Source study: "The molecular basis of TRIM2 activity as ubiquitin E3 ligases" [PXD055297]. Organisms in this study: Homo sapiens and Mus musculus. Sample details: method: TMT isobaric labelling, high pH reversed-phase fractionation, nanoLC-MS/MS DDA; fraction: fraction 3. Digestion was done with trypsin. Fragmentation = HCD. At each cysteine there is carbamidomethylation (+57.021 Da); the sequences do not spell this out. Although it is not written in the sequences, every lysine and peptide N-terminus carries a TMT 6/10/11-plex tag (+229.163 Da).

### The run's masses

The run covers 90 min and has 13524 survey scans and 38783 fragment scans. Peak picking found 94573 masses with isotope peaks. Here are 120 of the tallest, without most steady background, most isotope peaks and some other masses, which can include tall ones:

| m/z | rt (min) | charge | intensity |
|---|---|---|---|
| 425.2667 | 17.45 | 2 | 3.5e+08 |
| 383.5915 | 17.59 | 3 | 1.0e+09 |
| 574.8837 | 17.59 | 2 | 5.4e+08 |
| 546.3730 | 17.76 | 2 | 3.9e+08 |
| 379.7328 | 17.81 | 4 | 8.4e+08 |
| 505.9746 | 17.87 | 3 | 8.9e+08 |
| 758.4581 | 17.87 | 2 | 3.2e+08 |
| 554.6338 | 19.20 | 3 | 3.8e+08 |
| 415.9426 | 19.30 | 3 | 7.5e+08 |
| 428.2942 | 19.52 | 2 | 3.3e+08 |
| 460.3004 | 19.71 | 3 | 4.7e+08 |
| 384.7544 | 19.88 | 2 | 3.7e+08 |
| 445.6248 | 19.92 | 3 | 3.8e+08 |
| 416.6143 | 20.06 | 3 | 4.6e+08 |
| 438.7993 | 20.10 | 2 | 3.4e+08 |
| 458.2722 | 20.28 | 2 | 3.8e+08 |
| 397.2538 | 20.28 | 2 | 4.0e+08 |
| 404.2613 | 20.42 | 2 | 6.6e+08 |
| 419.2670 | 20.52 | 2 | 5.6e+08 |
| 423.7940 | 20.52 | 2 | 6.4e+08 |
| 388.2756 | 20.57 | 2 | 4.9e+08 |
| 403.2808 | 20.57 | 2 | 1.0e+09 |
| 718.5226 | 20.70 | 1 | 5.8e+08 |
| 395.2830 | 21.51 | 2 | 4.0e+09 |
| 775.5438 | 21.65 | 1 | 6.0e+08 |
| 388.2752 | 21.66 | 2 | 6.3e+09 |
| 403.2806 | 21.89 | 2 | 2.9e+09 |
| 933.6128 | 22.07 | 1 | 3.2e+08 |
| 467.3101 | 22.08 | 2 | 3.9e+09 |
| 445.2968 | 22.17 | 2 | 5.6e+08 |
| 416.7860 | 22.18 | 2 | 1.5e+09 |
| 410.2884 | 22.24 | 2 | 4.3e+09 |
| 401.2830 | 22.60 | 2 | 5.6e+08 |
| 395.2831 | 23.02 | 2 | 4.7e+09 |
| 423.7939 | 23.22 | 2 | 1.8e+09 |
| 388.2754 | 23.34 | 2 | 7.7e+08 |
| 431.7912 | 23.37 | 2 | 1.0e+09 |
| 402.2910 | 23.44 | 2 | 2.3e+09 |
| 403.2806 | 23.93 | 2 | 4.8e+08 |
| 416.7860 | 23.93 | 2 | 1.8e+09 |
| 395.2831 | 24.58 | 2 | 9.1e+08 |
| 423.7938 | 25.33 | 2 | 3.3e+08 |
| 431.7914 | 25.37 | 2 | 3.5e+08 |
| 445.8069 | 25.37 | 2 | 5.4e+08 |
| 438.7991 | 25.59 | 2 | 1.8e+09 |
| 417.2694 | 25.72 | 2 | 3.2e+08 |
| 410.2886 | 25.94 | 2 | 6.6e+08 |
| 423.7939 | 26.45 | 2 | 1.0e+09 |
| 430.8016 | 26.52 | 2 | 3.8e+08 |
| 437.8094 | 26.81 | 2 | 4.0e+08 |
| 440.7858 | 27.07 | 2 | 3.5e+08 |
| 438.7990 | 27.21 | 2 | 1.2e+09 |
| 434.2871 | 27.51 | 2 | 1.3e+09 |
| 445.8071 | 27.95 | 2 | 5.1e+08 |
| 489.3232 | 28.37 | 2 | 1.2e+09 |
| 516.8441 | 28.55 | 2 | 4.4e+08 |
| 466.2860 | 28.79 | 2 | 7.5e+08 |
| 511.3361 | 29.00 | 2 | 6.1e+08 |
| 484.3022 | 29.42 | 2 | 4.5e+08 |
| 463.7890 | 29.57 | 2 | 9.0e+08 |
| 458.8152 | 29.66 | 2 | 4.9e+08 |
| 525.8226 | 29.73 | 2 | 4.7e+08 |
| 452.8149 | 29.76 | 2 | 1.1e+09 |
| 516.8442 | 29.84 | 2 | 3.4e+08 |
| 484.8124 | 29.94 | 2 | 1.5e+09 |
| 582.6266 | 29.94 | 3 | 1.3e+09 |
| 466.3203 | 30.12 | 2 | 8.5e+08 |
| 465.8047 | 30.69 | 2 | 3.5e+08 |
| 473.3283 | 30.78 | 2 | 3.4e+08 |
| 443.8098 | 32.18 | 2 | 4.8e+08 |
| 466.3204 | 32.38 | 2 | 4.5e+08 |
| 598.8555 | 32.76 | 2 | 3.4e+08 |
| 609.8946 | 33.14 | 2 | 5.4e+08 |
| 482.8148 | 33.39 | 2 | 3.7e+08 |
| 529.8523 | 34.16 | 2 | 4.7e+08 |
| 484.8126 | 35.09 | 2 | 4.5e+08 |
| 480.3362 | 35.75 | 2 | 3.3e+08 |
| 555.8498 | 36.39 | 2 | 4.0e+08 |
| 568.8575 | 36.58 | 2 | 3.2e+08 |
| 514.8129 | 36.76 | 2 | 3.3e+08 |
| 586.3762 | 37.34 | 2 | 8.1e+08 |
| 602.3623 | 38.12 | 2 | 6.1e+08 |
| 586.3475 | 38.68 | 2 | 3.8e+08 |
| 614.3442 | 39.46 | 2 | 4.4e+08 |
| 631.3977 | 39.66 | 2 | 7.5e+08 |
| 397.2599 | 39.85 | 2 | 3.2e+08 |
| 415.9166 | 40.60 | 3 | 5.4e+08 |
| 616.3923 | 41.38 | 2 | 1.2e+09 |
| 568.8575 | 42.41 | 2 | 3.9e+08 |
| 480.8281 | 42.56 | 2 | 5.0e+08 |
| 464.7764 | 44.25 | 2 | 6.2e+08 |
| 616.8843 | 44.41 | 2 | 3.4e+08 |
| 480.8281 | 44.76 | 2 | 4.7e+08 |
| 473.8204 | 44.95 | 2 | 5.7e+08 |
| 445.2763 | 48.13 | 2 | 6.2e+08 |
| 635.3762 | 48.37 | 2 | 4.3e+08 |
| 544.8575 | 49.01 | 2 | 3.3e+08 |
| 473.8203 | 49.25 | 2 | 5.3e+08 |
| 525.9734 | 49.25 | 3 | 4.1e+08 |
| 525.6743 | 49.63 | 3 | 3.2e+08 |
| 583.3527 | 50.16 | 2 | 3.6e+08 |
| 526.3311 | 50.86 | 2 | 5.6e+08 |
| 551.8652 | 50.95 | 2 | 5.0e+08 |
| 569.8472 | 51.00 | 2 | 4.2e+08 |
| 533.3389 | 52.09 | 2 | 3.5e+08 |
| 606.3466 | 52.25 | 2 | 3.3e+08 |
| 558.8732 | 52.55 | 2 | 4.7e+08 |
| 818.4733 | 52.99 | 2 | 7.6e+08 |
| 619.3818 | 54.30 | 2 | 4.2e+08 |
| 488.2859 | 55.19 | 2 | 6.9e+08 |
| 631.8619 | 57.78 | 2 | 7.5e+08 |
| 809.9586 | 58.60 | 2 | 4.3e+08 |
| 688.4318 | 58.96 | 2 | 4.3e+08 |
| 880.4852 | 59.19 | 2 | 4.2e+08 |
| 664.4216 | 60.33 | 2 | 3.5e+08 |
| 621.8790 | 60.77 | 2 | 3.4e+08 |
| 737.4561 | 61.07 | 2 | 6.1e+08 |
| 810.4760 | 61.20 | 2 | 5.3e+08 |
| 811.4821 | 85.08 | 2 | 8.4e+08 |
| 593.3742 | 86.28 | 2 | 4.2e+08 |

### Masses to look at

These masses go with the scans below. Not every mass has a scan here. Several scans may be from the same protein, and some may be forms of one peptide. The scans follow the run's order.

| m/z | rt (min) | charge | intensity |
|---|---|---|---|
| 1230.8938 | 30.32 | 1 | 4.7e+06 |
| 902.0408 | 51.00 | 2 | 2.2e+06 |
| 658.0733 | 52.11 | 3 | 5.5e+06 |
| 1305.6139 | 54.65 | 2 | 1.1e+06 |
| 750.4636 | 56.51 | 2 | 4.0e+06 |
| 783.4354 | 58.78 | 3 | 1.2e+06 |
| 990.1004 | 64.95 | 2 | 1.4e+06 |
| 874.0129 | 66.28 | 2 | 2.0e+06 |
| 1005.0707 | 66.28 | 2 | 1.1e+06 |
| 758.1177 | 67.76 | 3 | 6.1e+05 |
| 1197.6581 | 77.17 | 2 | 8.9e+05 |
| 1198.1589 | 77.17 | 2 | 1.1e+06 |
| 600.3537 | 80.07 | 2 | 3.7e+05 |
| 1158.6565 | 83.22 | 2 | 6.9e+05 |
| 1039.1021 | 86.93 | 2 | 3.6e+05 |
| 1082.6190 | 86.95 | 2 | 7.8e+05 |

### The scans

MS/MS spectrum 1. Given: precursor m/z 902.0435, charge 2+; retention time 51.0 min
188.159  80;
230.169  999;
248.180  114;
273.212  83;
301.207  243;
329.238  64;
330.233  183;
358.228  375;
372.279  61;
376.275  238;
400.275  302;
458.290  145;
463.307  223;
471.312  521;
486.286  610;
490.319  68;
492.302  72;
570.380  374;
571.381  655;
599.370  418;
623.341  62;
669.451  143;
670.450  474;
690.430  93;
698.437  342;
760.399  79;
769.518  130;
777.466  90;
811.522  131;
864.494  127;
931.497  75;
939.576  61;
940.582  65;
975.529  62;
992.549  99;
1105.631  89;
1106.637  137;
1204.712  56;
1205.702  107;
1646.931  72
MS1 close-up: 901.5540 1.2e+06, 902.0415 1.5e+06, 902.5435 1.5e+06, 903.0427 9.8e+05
Best hit: QQIVIQSSGGLSK - high, 99%
From: Stress-70 protein, mitochondrial (Hspa9, P38647)
Ion assignments: intact tag 230.169; a1 330.233; b1 358.228; y1 376.275; a2 458.290; y2 463.307; b2 486.286; b3 599.370; y5 690.430; b4 698.437; y6 777.466; b5 811.522; y7 864.494; b6 939.576; b6 isotope 940.582; y8-17 975.529; y8 992.549; y9 1105.631; y10 1204.712

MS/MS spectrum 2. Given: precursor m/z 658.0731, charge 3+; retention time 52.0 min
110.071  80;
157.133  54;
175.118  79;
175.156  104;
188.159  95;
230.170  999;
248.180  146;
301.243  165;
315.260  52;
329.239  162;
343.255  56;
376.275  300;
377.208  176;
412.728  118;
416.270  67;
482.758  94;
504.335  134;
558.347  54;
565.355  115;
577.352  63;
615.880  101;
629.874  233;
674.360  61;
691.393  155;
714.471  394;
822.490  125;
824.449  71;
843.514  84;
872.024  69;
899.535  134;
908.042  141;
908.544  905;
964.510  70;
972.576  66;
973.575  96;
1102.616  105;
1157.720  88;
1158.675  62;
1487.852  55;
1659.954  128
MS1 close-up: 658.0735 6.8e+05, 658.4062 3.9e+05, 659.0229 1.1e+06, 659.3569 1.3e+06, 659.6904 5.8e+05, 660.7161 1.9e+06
Best hit: VSQDLKEPLQK - high, 99%
From: Bcl-2-like protein 13 (Bcl2l13, P59017)
Ion assignments: intact tag 230.170; a1 301.243; b1 329.239; y1 376.275; b2 416.270; y2 504.335; b6(2+) 565.355; b7(2+) 629.874; y4 714.471; y10(2+) 822.490; y5 843.514

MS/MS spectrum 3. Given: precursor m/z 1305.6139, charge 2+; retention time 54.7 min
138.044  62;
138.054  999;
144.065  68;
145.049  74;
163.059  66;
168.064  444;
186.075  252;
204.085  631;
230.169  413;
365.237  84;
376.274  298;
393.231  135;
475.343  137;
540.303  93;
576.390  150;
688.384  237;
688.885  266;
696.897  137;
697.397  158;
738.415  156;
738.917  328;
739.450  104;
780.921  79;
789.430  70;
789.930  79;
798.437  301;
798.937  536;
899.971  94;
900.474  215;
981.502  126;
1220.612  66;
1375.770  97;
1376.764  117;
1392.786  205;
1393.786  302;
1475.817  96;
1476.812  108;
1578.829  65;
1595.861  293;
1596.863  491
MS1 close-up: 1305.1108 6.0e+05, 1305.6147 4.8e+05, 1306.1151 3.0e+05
Best hit: YFN[Glycan:HexNAc2Hex5]YTVK at M+1 - fairly high, 90%
From: Procollagen-lysine,2-oxoglutarate 5-dioxygenase 2 (Plod2, Q9R0B9)
Ion assignments: HexNAc fragment oxonium 138.054; HexNAc fragment oxonium 144.065; HexNAc-2H2O oxonium 168.064; HexNAc-H2O oxonium 186.075; HexNAc oxonium 204.085; intact tag 230.169; a1 365.237; y1 376.274; b1 393.231; y2 475.343; b2 540.303; y3 576.390; Y0(2+) 696.897; Y0(2+) isotope 697.397; y4 739.450; Y1(2+) 798.437; Y1(2+) isotope 798.937; Y2(2+) 899.971; Y2(2+) isotope 900.474; Y0 1392.786; Y0 isotope 1393.786; Y1 1595.861; Y1 isotope 1596.863

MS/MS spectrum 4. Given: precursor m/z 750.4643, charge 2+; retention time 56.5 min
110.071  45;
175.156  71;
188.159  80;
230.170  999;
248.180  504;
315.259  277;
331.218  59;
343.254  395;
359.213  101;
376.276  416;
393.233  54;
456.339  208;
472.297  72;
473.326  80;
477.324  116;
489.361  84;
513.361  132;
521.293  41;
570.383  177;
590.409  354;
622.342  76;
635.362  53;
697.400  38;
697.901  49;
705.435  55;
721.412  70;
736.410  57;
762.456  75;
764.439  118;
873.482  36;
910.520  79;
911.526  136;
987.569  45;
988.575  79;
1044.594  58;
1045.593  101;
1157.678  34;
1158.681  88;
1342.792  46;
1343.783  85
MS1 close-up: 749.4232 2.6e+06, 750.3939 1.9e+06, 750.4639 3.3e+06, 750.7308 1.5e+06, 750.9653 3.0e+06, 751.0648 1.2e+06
Best hit: ILGPQGN[Deamidated]TIK - high, 99%
From: KH domain-containing, RNA-binding, signal transduction-associated protein 1 (Khdrbs1, Q60749)
Ion assignments: intact tag 230.170; a1 315.259; b1 343.254; y1 376.276; b2 456.339; y2 489.361; b3 513.361; y3 590.409; y4 705.435; y5 762.456; y6-17 873.482; b7 910.520; y7 987.569; y8 1044.594; y9 1157.678

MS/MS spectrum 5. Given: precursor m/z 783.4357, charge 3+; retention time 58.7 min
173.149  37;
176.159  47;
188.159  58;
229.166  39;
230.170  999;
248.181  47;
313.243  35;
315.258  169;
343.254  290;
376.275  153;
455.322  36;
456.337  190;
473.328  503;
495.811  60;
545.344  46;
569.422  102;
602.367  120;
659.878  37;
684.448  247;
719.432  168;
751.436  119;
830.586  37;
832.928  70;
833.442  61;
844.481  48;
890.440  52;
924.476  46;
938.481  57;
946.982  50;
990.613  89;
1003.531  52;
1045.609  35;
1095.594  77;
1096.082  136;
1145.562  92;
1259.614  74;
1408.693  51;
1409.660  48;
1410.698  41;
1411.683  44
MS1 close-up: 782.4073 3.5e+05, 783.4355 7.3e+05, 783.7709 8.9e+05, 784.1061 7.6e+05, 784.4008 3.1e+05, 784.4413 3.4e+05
Best hit: ILLDCGEDNVCKPK - high, 99%
From: Integrin alpha-V (Itgav, P43406)
Ion assignments: intact tag 230.170; a1 315.258; b1 343.254; y1 376.275; b2 456.337; y2 473.328; y4(2+) 495.811; y5(2+) 545.344; b3 569.422; y6(2+) 602.367; y7(2+) 659.878; b4 684.448; y3 830.586; y10(2+) 832.928; b5 844.481; y11(2+) 890.440; b12(2+) 938.481; y12(2+) 946.982; y4 990.613; y13(2+) 1003.531; b8 1145.562; b9 1259.614

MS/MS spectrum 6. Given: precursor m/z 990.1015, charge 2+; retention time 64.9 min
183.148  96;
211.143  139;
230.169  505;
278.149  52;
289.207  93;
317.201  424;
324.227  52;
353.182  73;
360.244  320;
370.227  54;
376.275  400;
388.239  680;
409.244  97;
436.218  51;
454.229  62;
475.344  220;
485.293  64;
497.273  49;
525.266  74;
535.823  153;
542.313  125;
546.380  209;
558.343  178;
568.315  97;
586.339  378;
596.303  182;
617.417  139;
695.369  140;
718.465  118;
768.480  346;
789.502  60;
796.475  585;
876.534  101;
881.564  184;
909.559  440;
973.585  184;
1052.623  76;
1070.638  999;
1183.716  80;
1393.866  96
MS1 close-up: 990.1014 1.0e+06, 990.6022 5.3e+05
Best hit: SAPTPLLPPSATAAVK - high, 99%
From: KH domain-containing, RNA-binding, signal transduction-associated protein 1 (Khdrbs1, Q60749)
Ion assignments: internal PL-28 183.148; internal PL 211.143; intact tag 230.169; a1 289.207; b1 317.201; internal PLL 324.227; internal PPSA 353.182; a2 360.244; b2-18 370.227; y1 376.275; b2 388.239; internal PTPL 409.244; internal PPSAT 454.229; y2 475.344; b3 485.293; internal PPSATA 525.266; y9(2+) 535.823; y3 546.380; a4 558.343; b4 586.339; y4 617.417; y5 718.465; a6 768.480; y6 789.502; b6 796.475; y7 876.534; a7 881.564; b7 909.559; y8 973.585; y9-18 1052.623; y9 1070.638; y10 1183.716; y12 1393.866

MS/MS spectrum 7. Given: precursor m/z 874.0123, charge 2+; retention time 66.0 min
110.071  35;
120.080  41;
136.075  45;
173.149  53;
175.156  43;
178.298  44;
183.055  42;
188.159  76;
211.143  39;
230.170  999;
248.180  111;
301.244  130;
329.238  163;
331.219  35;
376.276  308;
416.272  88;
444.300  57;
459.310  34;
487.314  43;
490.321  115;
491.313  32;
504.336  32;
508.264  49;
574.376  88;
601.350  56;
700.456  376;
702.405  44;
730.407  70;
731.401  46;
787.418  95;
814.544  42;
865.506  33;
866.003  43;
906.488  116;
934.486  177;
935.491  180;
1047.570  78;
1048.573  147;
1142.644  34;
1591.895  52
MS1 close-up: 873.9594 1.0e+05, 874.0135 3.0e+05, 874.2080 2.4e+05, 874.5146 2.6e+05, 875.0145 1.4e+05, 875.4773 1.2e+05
Best hit: VSANEGFIPINK - high, 99%
From: Heparan-alpha-glucosaminide N-acetyltransferase (Hgsnat, Q3UDW8)
Ion assignments: F immonium 120.080; internal IP 211.143; intact tag 230.170; a1 301.244; b1 329.238; y1 376.276; b2 416.272; a3 459.310; b3 487.314; y2 490.321; b4 601.350; y4 700.456; b6 787.418; parent-17(2+) 865.506; parent-17(2+) isotope 866.003; a7 906.488; b7 934.486; b7 isotope 935.491; b8 1047.570

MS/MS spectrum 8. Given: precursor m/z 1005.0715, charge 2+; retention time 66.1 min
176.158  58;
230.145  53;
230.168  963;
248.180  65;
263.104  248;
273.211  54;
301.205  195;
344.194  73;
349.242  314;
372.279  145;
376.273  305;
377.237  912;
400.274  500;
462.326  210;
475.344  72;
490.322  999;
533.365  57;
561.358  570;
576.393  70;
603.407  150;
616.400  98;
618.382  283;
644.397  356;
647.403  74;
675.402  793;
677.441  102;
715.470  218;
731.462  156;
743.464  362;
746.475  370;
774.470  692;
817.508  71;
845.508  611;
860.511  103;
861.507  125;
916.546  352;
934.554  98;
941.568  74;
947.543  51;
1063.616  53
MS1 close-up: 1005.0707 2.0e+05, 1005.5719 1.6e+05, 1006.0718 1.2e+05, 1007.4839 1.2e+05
Best hit: FLLQESQQETTVK - high, 99%
From: DmX-like protein 2 (Dmxl2, Q8BPN8)
Ion assignments: intact tag 230.168; a1 349.242; y1 376.273; b1 377.237; a2 462.326; y2 475.344; b2 490.322; y3 576.393; b3 603.407; y4 677.441; b4 731.462; b5 860.511; y6-18 916.546; y6 934.554; b6 947.543

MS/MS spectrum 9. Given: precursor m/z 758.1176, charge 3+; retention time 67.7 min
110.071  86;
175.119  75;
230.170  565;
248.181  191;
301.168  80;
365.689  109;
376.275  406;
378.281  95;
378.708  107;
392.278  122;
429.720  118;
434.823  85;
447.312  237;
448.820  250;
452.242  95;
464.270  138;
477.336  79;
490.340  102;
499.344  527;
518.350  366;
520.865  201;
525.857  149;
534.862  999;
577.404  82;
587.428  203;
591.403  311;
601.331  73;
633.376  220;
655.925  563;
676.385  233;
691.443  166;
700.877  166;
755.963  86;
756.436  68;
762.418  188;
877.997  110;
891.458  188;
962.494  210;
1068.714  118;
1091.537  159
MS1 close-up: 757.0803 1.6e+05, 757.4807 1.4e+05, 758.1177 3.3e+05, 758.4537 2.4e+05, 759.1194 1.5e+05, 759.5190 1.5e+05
Best hit: KPVLTAIEAEEDAAK - high, 99%
From: Isoform 2 of Protein sel-1 homolog 1 (Sel1l, Q9Z2G6-2)
Ion assignments: intact tag 230.170; y1 376.275; b3(2+) 392.278; y2 447.312; b4(2+) 448.820; b5-18(2+) 490.340; b5(2+) 499.344; y3 518.350; b6-18(2+) 525.857; b6(2+) 534.862; b1 587.428; b7(2+) 591.403; y4 633.376; b8(2+) 655.925; b9(2+) 691.443; b10(2+) 755.963; y5 762.418; b12(2+) 877.997; y6 891.458; y7 962.494; b6 1068.714; y8 1091.537

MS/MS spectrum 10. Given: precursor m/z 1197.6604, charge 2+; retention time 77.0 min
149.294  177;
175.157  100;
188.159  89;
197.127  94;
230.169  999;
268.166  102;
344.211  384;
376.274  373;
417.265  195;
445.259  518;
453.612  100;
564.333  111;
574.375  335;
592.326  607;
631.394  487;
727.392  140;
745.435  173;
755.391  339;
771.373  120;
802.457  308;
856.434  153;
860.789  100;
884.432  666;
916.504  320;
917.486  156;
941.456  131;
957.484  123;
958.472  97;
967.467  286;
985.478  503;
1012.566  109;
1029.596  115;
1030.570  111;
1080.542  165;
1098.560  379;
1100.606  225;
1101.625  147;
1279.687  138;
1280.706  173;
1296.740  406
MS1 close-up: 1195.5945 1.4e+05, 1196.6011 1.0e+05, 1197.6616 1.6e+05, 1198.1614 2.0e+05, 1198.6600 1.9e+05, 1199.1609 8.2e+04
Best hit: NTFYETLPVAINGNGPTK - high, 99%
From: Procollagen-lysine,2-oxoglutarate 5-dioxygenase 2 (Plod2, Q9R0B9)
Ion assignments: internal PV 197.127; intact tag 230.169; internal PVA 268.166; b1 344.211; y1 376.274; a2 417.265; b2 445.259; a3 564.333; y3 574.375; b3 592.326; y4 631.394; a4 727.392; y5 745.435; b4 755.391; y6 802.457; a5 856.434; b5 884.432; y7 916.504; a6 957.484; b6-18 967.467; b6 985.478; y8-17 1012.566; b7-18 1080.542; b7 1098.560; y11 1296.740

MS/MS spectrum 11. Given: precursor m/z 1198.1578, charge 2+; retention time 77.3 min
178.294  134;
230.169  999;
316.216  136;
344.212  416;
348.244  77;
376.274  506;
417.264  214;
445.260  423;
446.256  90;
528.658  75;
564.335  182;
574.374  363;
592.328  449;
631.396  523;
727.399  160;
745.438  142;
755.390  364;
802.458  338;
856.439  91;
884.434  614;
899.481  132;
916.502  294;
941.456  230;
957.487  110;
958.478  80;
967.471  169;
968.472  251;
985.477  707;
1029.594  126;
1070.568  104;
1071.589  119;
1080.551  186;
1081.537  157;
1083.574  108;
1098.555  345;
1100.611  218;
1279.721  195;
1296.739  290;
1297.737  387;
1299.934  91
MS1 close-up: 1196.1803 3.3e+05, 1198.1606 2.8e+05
Best hit: NTFYETLPVAINGNGPTK at M+1 - high, 99%
From: Procollagen-lysine,2-oxoglutarate 5-dioxygenase 2 (Plod2, Q9R0B9)
Ion assignments: intact tag 230.169; a1 316.216; b1 344.212; y1 376.274; a2 417.264; b2 445.260; a3 564.335; y3 574.374; b3 592.328; y4 631.396; a4 727.399; y5 745.438; b4 755.390; y6 802.458; a5 856.439; b5 884.434; y7-17 899.481; y7 916.502; a6 957.487; b6-18 967.471; b6-18 isotope 968.472; b6 985.477; y8 1029.594; a7 1070.568; b7-18 1080.551; b7-17 1081.537; b7 1098.555; y11-17 1279.721; y11 1296.739; y11 isotope 1297.737

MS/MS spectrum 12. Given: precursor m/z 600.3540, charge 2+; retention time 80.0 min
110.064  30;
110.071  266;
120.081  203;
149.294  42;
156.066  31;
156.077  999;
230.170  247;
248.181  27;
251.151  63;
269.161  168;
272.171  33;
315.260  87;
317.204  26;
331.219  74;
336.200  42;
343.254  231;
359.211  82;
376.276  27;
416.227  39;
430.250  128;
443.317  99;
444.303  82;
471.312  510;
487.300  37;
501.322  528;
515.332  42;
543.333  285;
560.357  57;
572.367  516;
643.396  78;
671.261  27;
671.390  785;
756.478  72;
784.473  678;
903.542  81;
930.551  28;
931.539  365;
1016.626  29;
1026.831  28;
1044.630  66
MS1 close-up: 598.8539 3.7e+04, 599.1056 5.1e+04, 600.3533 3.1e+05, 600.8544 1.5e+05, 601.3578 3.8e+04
Best hit: EALQLFIH - high, 99%
From: Procollagen-lysine,2-oxoglutarate 5-dioxygenase 2 (Plod2, Q9R0B9)
Ion assignments: H immonium 110.071; F immonium 120.081; y1 156.077; intact tag 230.170; y2-18 251.151; y2 269.161; a1 331.219; b1 359.211; y3 416.227; b2 430.250; a3 515.332; b3 543.333; a4 643.396; b4 671.390; a5 756.478; b5 784.473; a6 903.542; b6 931.539; a7 1016.626; b7 1044.630

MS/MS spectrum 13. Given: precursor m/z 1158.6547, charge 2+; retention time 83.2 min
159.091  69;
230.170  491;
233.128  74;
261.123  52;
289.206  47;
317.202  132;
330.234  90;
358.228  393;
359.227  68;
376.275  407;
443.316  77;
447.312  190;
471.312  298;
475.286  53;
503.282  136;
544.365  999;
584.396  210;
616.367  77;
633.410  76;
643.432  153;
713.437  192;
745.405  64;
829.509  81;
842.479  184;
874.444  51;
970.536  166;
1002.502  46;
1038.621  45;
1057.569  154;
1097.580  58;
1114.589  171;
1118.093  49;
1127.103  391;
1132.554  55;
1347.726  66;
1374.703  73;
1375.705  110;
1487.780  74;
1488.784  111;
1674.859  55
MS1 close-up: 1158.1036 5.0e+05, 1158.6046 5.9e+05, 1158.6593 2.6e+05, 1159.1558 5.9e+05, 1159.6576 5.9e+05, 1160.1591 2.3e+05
Best hit: QIIEEQSGPYIWVPAK - high, 99%
From: Disks large homolog 1 (Dlg1, Q811D0)
Ion assignments: W immonium 159.091; intact tag 230.170; internal PY-28 233.128; internal PY 261.123; a1 330.234; b1 358.228; y1 376.275; a2 443.316; y2 447.312; b2 471.312; y3 544.365; b3 584.396; y4 643.432; b4 713.437; y5 829.509; b5 842.479; b6 970.536; b7 1057.569; b8 1114.589; b10 1374.703; b10 isotope 1375.705; b11 1487.780; b11 isotope 1488.784

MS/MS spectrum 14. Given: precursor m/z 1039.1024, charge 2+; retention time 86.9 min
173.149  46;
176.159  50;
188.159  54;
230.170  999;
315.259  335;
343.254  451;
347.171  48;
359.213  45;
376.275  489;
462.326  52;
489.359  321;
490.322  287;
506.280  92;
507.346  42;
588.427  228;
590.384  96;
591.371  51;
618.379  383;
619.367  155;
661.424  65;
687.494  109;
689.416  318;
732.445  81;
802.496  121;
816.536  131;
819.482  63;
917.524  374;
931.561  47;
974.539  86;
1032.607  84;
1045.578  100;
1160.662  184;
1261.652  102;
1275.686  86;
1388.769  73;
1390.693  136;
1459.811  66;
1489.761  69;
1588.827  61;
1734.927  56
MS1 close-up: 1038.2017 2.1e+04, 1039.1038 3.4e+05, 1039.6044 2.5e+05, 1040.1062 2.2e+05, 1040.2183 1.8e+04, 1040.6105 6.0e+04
Best hit: IFQALN[Deamidated]GATDEVVLK - high, 99%
From: Procollagen-lysine,2-oxoglutarate 5-dioxygenase 2 (Plod2, Q9R0B9)
Ion assignments: intact tag 230.170; a1 315.259; b1 343.254; internal FQA 347.171; y1 376.275; a2 462.326; y2 489.359; b2 490.322; y3 588.427; a3 590.384; b3 618.379; y4 687.494; b4 689.416; b5 802.496; y5 816.536; b6 917.524; y6 931.561; b7 974.539; y7 1032.607; b8 1045.578; y9 1160.662; b10 1261.652; y10 1275.686; y11 1388.769; b11 1390.693; y12 1459.811; b12 1489.761; b13 1588.827; y14 1734.927

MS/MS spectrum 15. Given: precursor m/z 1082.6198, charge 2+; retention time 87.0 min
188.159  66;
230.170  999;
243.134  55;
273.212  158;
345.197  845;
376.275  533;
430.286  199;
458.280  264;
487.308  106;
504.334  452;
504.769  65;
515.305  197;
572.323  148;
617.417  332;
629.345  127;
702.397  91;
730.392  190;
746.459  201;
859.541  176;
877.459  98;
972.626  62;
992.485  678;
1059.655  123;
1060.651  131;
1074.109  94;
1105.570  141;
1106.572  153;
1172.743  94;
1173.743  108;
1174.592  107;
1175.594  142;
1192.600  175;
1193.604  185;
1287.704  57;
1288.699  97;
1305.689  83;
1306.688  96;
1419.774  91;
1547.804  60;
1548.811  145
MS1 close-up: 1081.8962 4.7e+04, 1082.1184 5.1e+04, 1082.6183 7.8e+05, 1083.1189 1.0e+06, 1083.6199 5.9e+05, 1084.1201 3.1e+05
Best hit: DLGGGTFDISILEIQK - high, 99%
From: Stress-70 protein, mitochondrial (Hspa9, P38647)
Ion assignments: intact tag 230.170; internal LE 243.134; b1 345.197; y1 376.275; a2 430.286; b2 458.280; a3 487.308; y2 504.334; b3 515.305; b4 572.323; y3 617.417; b5 629.345; a6 702.397; b6 730.392; y4 746.459; y5 859.541; b7 877.459; y6 972.626; b8 992.485; y7 1059.655; y7 isotope 1060.651; parent-17(2+) 1074.109; b9 1105.570; b9 isotope 1106.572; y8 1172.743; y8 isotope 1173.743; b10-18 1174.592; b10-18 isotope 1175.594; b10 1192.600; b10 isotope 1193.604; b11 1305.689; b11 isotope 1306.688; b13 1547.804

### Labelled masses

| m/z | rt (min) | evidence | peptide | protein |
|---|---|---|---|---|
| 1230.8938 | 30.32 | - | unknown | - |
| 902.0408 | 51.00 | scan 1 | QQIVIQSSGGLSK | Hspa9 |
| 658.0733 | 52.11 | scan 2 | VSQDLKEPLQK | Bcl2l13 |
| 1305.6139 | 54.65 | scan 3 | YFN[Glycan:HexNAc2Hex5]YTVK at M+1 | Plod2 |
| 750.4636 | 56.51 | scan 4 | ILGPQGN[Deamidated]TIK | Khdrbs1 |
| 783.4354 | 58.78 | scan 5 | ILLDCGEDNVCKPK | Itgav |
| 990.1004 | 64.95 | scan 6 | SAPTPLLPPSATAAVK | Khdrbs1 |
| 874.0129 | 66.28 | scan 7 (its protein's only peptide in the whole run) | VSANEGFIPINK | Hgsnat (rests on one peptide) |
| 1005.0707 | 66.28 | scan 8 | FLLQESQQETTVK | Dmxl2 |
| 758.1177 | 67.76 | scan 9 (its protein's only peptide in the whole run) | KPVLTAIEAEEDAAK | Sel1l (rests on one peptide) |
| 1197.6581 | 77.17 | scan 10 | NTFYETLPVAINGNGPTK | Plod2 |
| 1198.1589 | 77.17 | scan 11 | NTFYETLPVAINGNGPTK at M+1 | Plod2 |
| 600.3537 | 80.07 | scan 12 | EALQLFIH | Plod2 |
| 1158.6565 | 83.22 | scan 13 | QIIEEQSGPYIWVPAK | Dlg1 |
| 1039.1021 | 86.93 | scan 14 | IFQALN[Deamidated]GATDEVVLK | Plod2 |
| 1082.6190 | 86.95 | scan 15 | DLGGGTFDISILEIQK | Hspa9 |

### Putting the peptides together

- Scans 1 and 15: 2 peptides of Stress-70 protein, mitochondrial (Hspa9, P38647). These scans cover residues 244-259 and 543-555 of its 679 residues.
- Scans 3, 10, 11, 12 and 14: 4 peptides of Procollagen-lysine,2-oxoglutarate 5-dioxygenase 2 (Plod2, Q9R0B9). These scans cover residues 61-67, 218-232, 242-259 and 326-333 of its 737 residues.
- Scans 4 and 6: 2 peptides of KH domain-containing, RNA-binding, signal transduction-associated protein 1 (Khdrbs1, Q60749). These scans cover residues 81-96 and 176-185 of its 443 residues.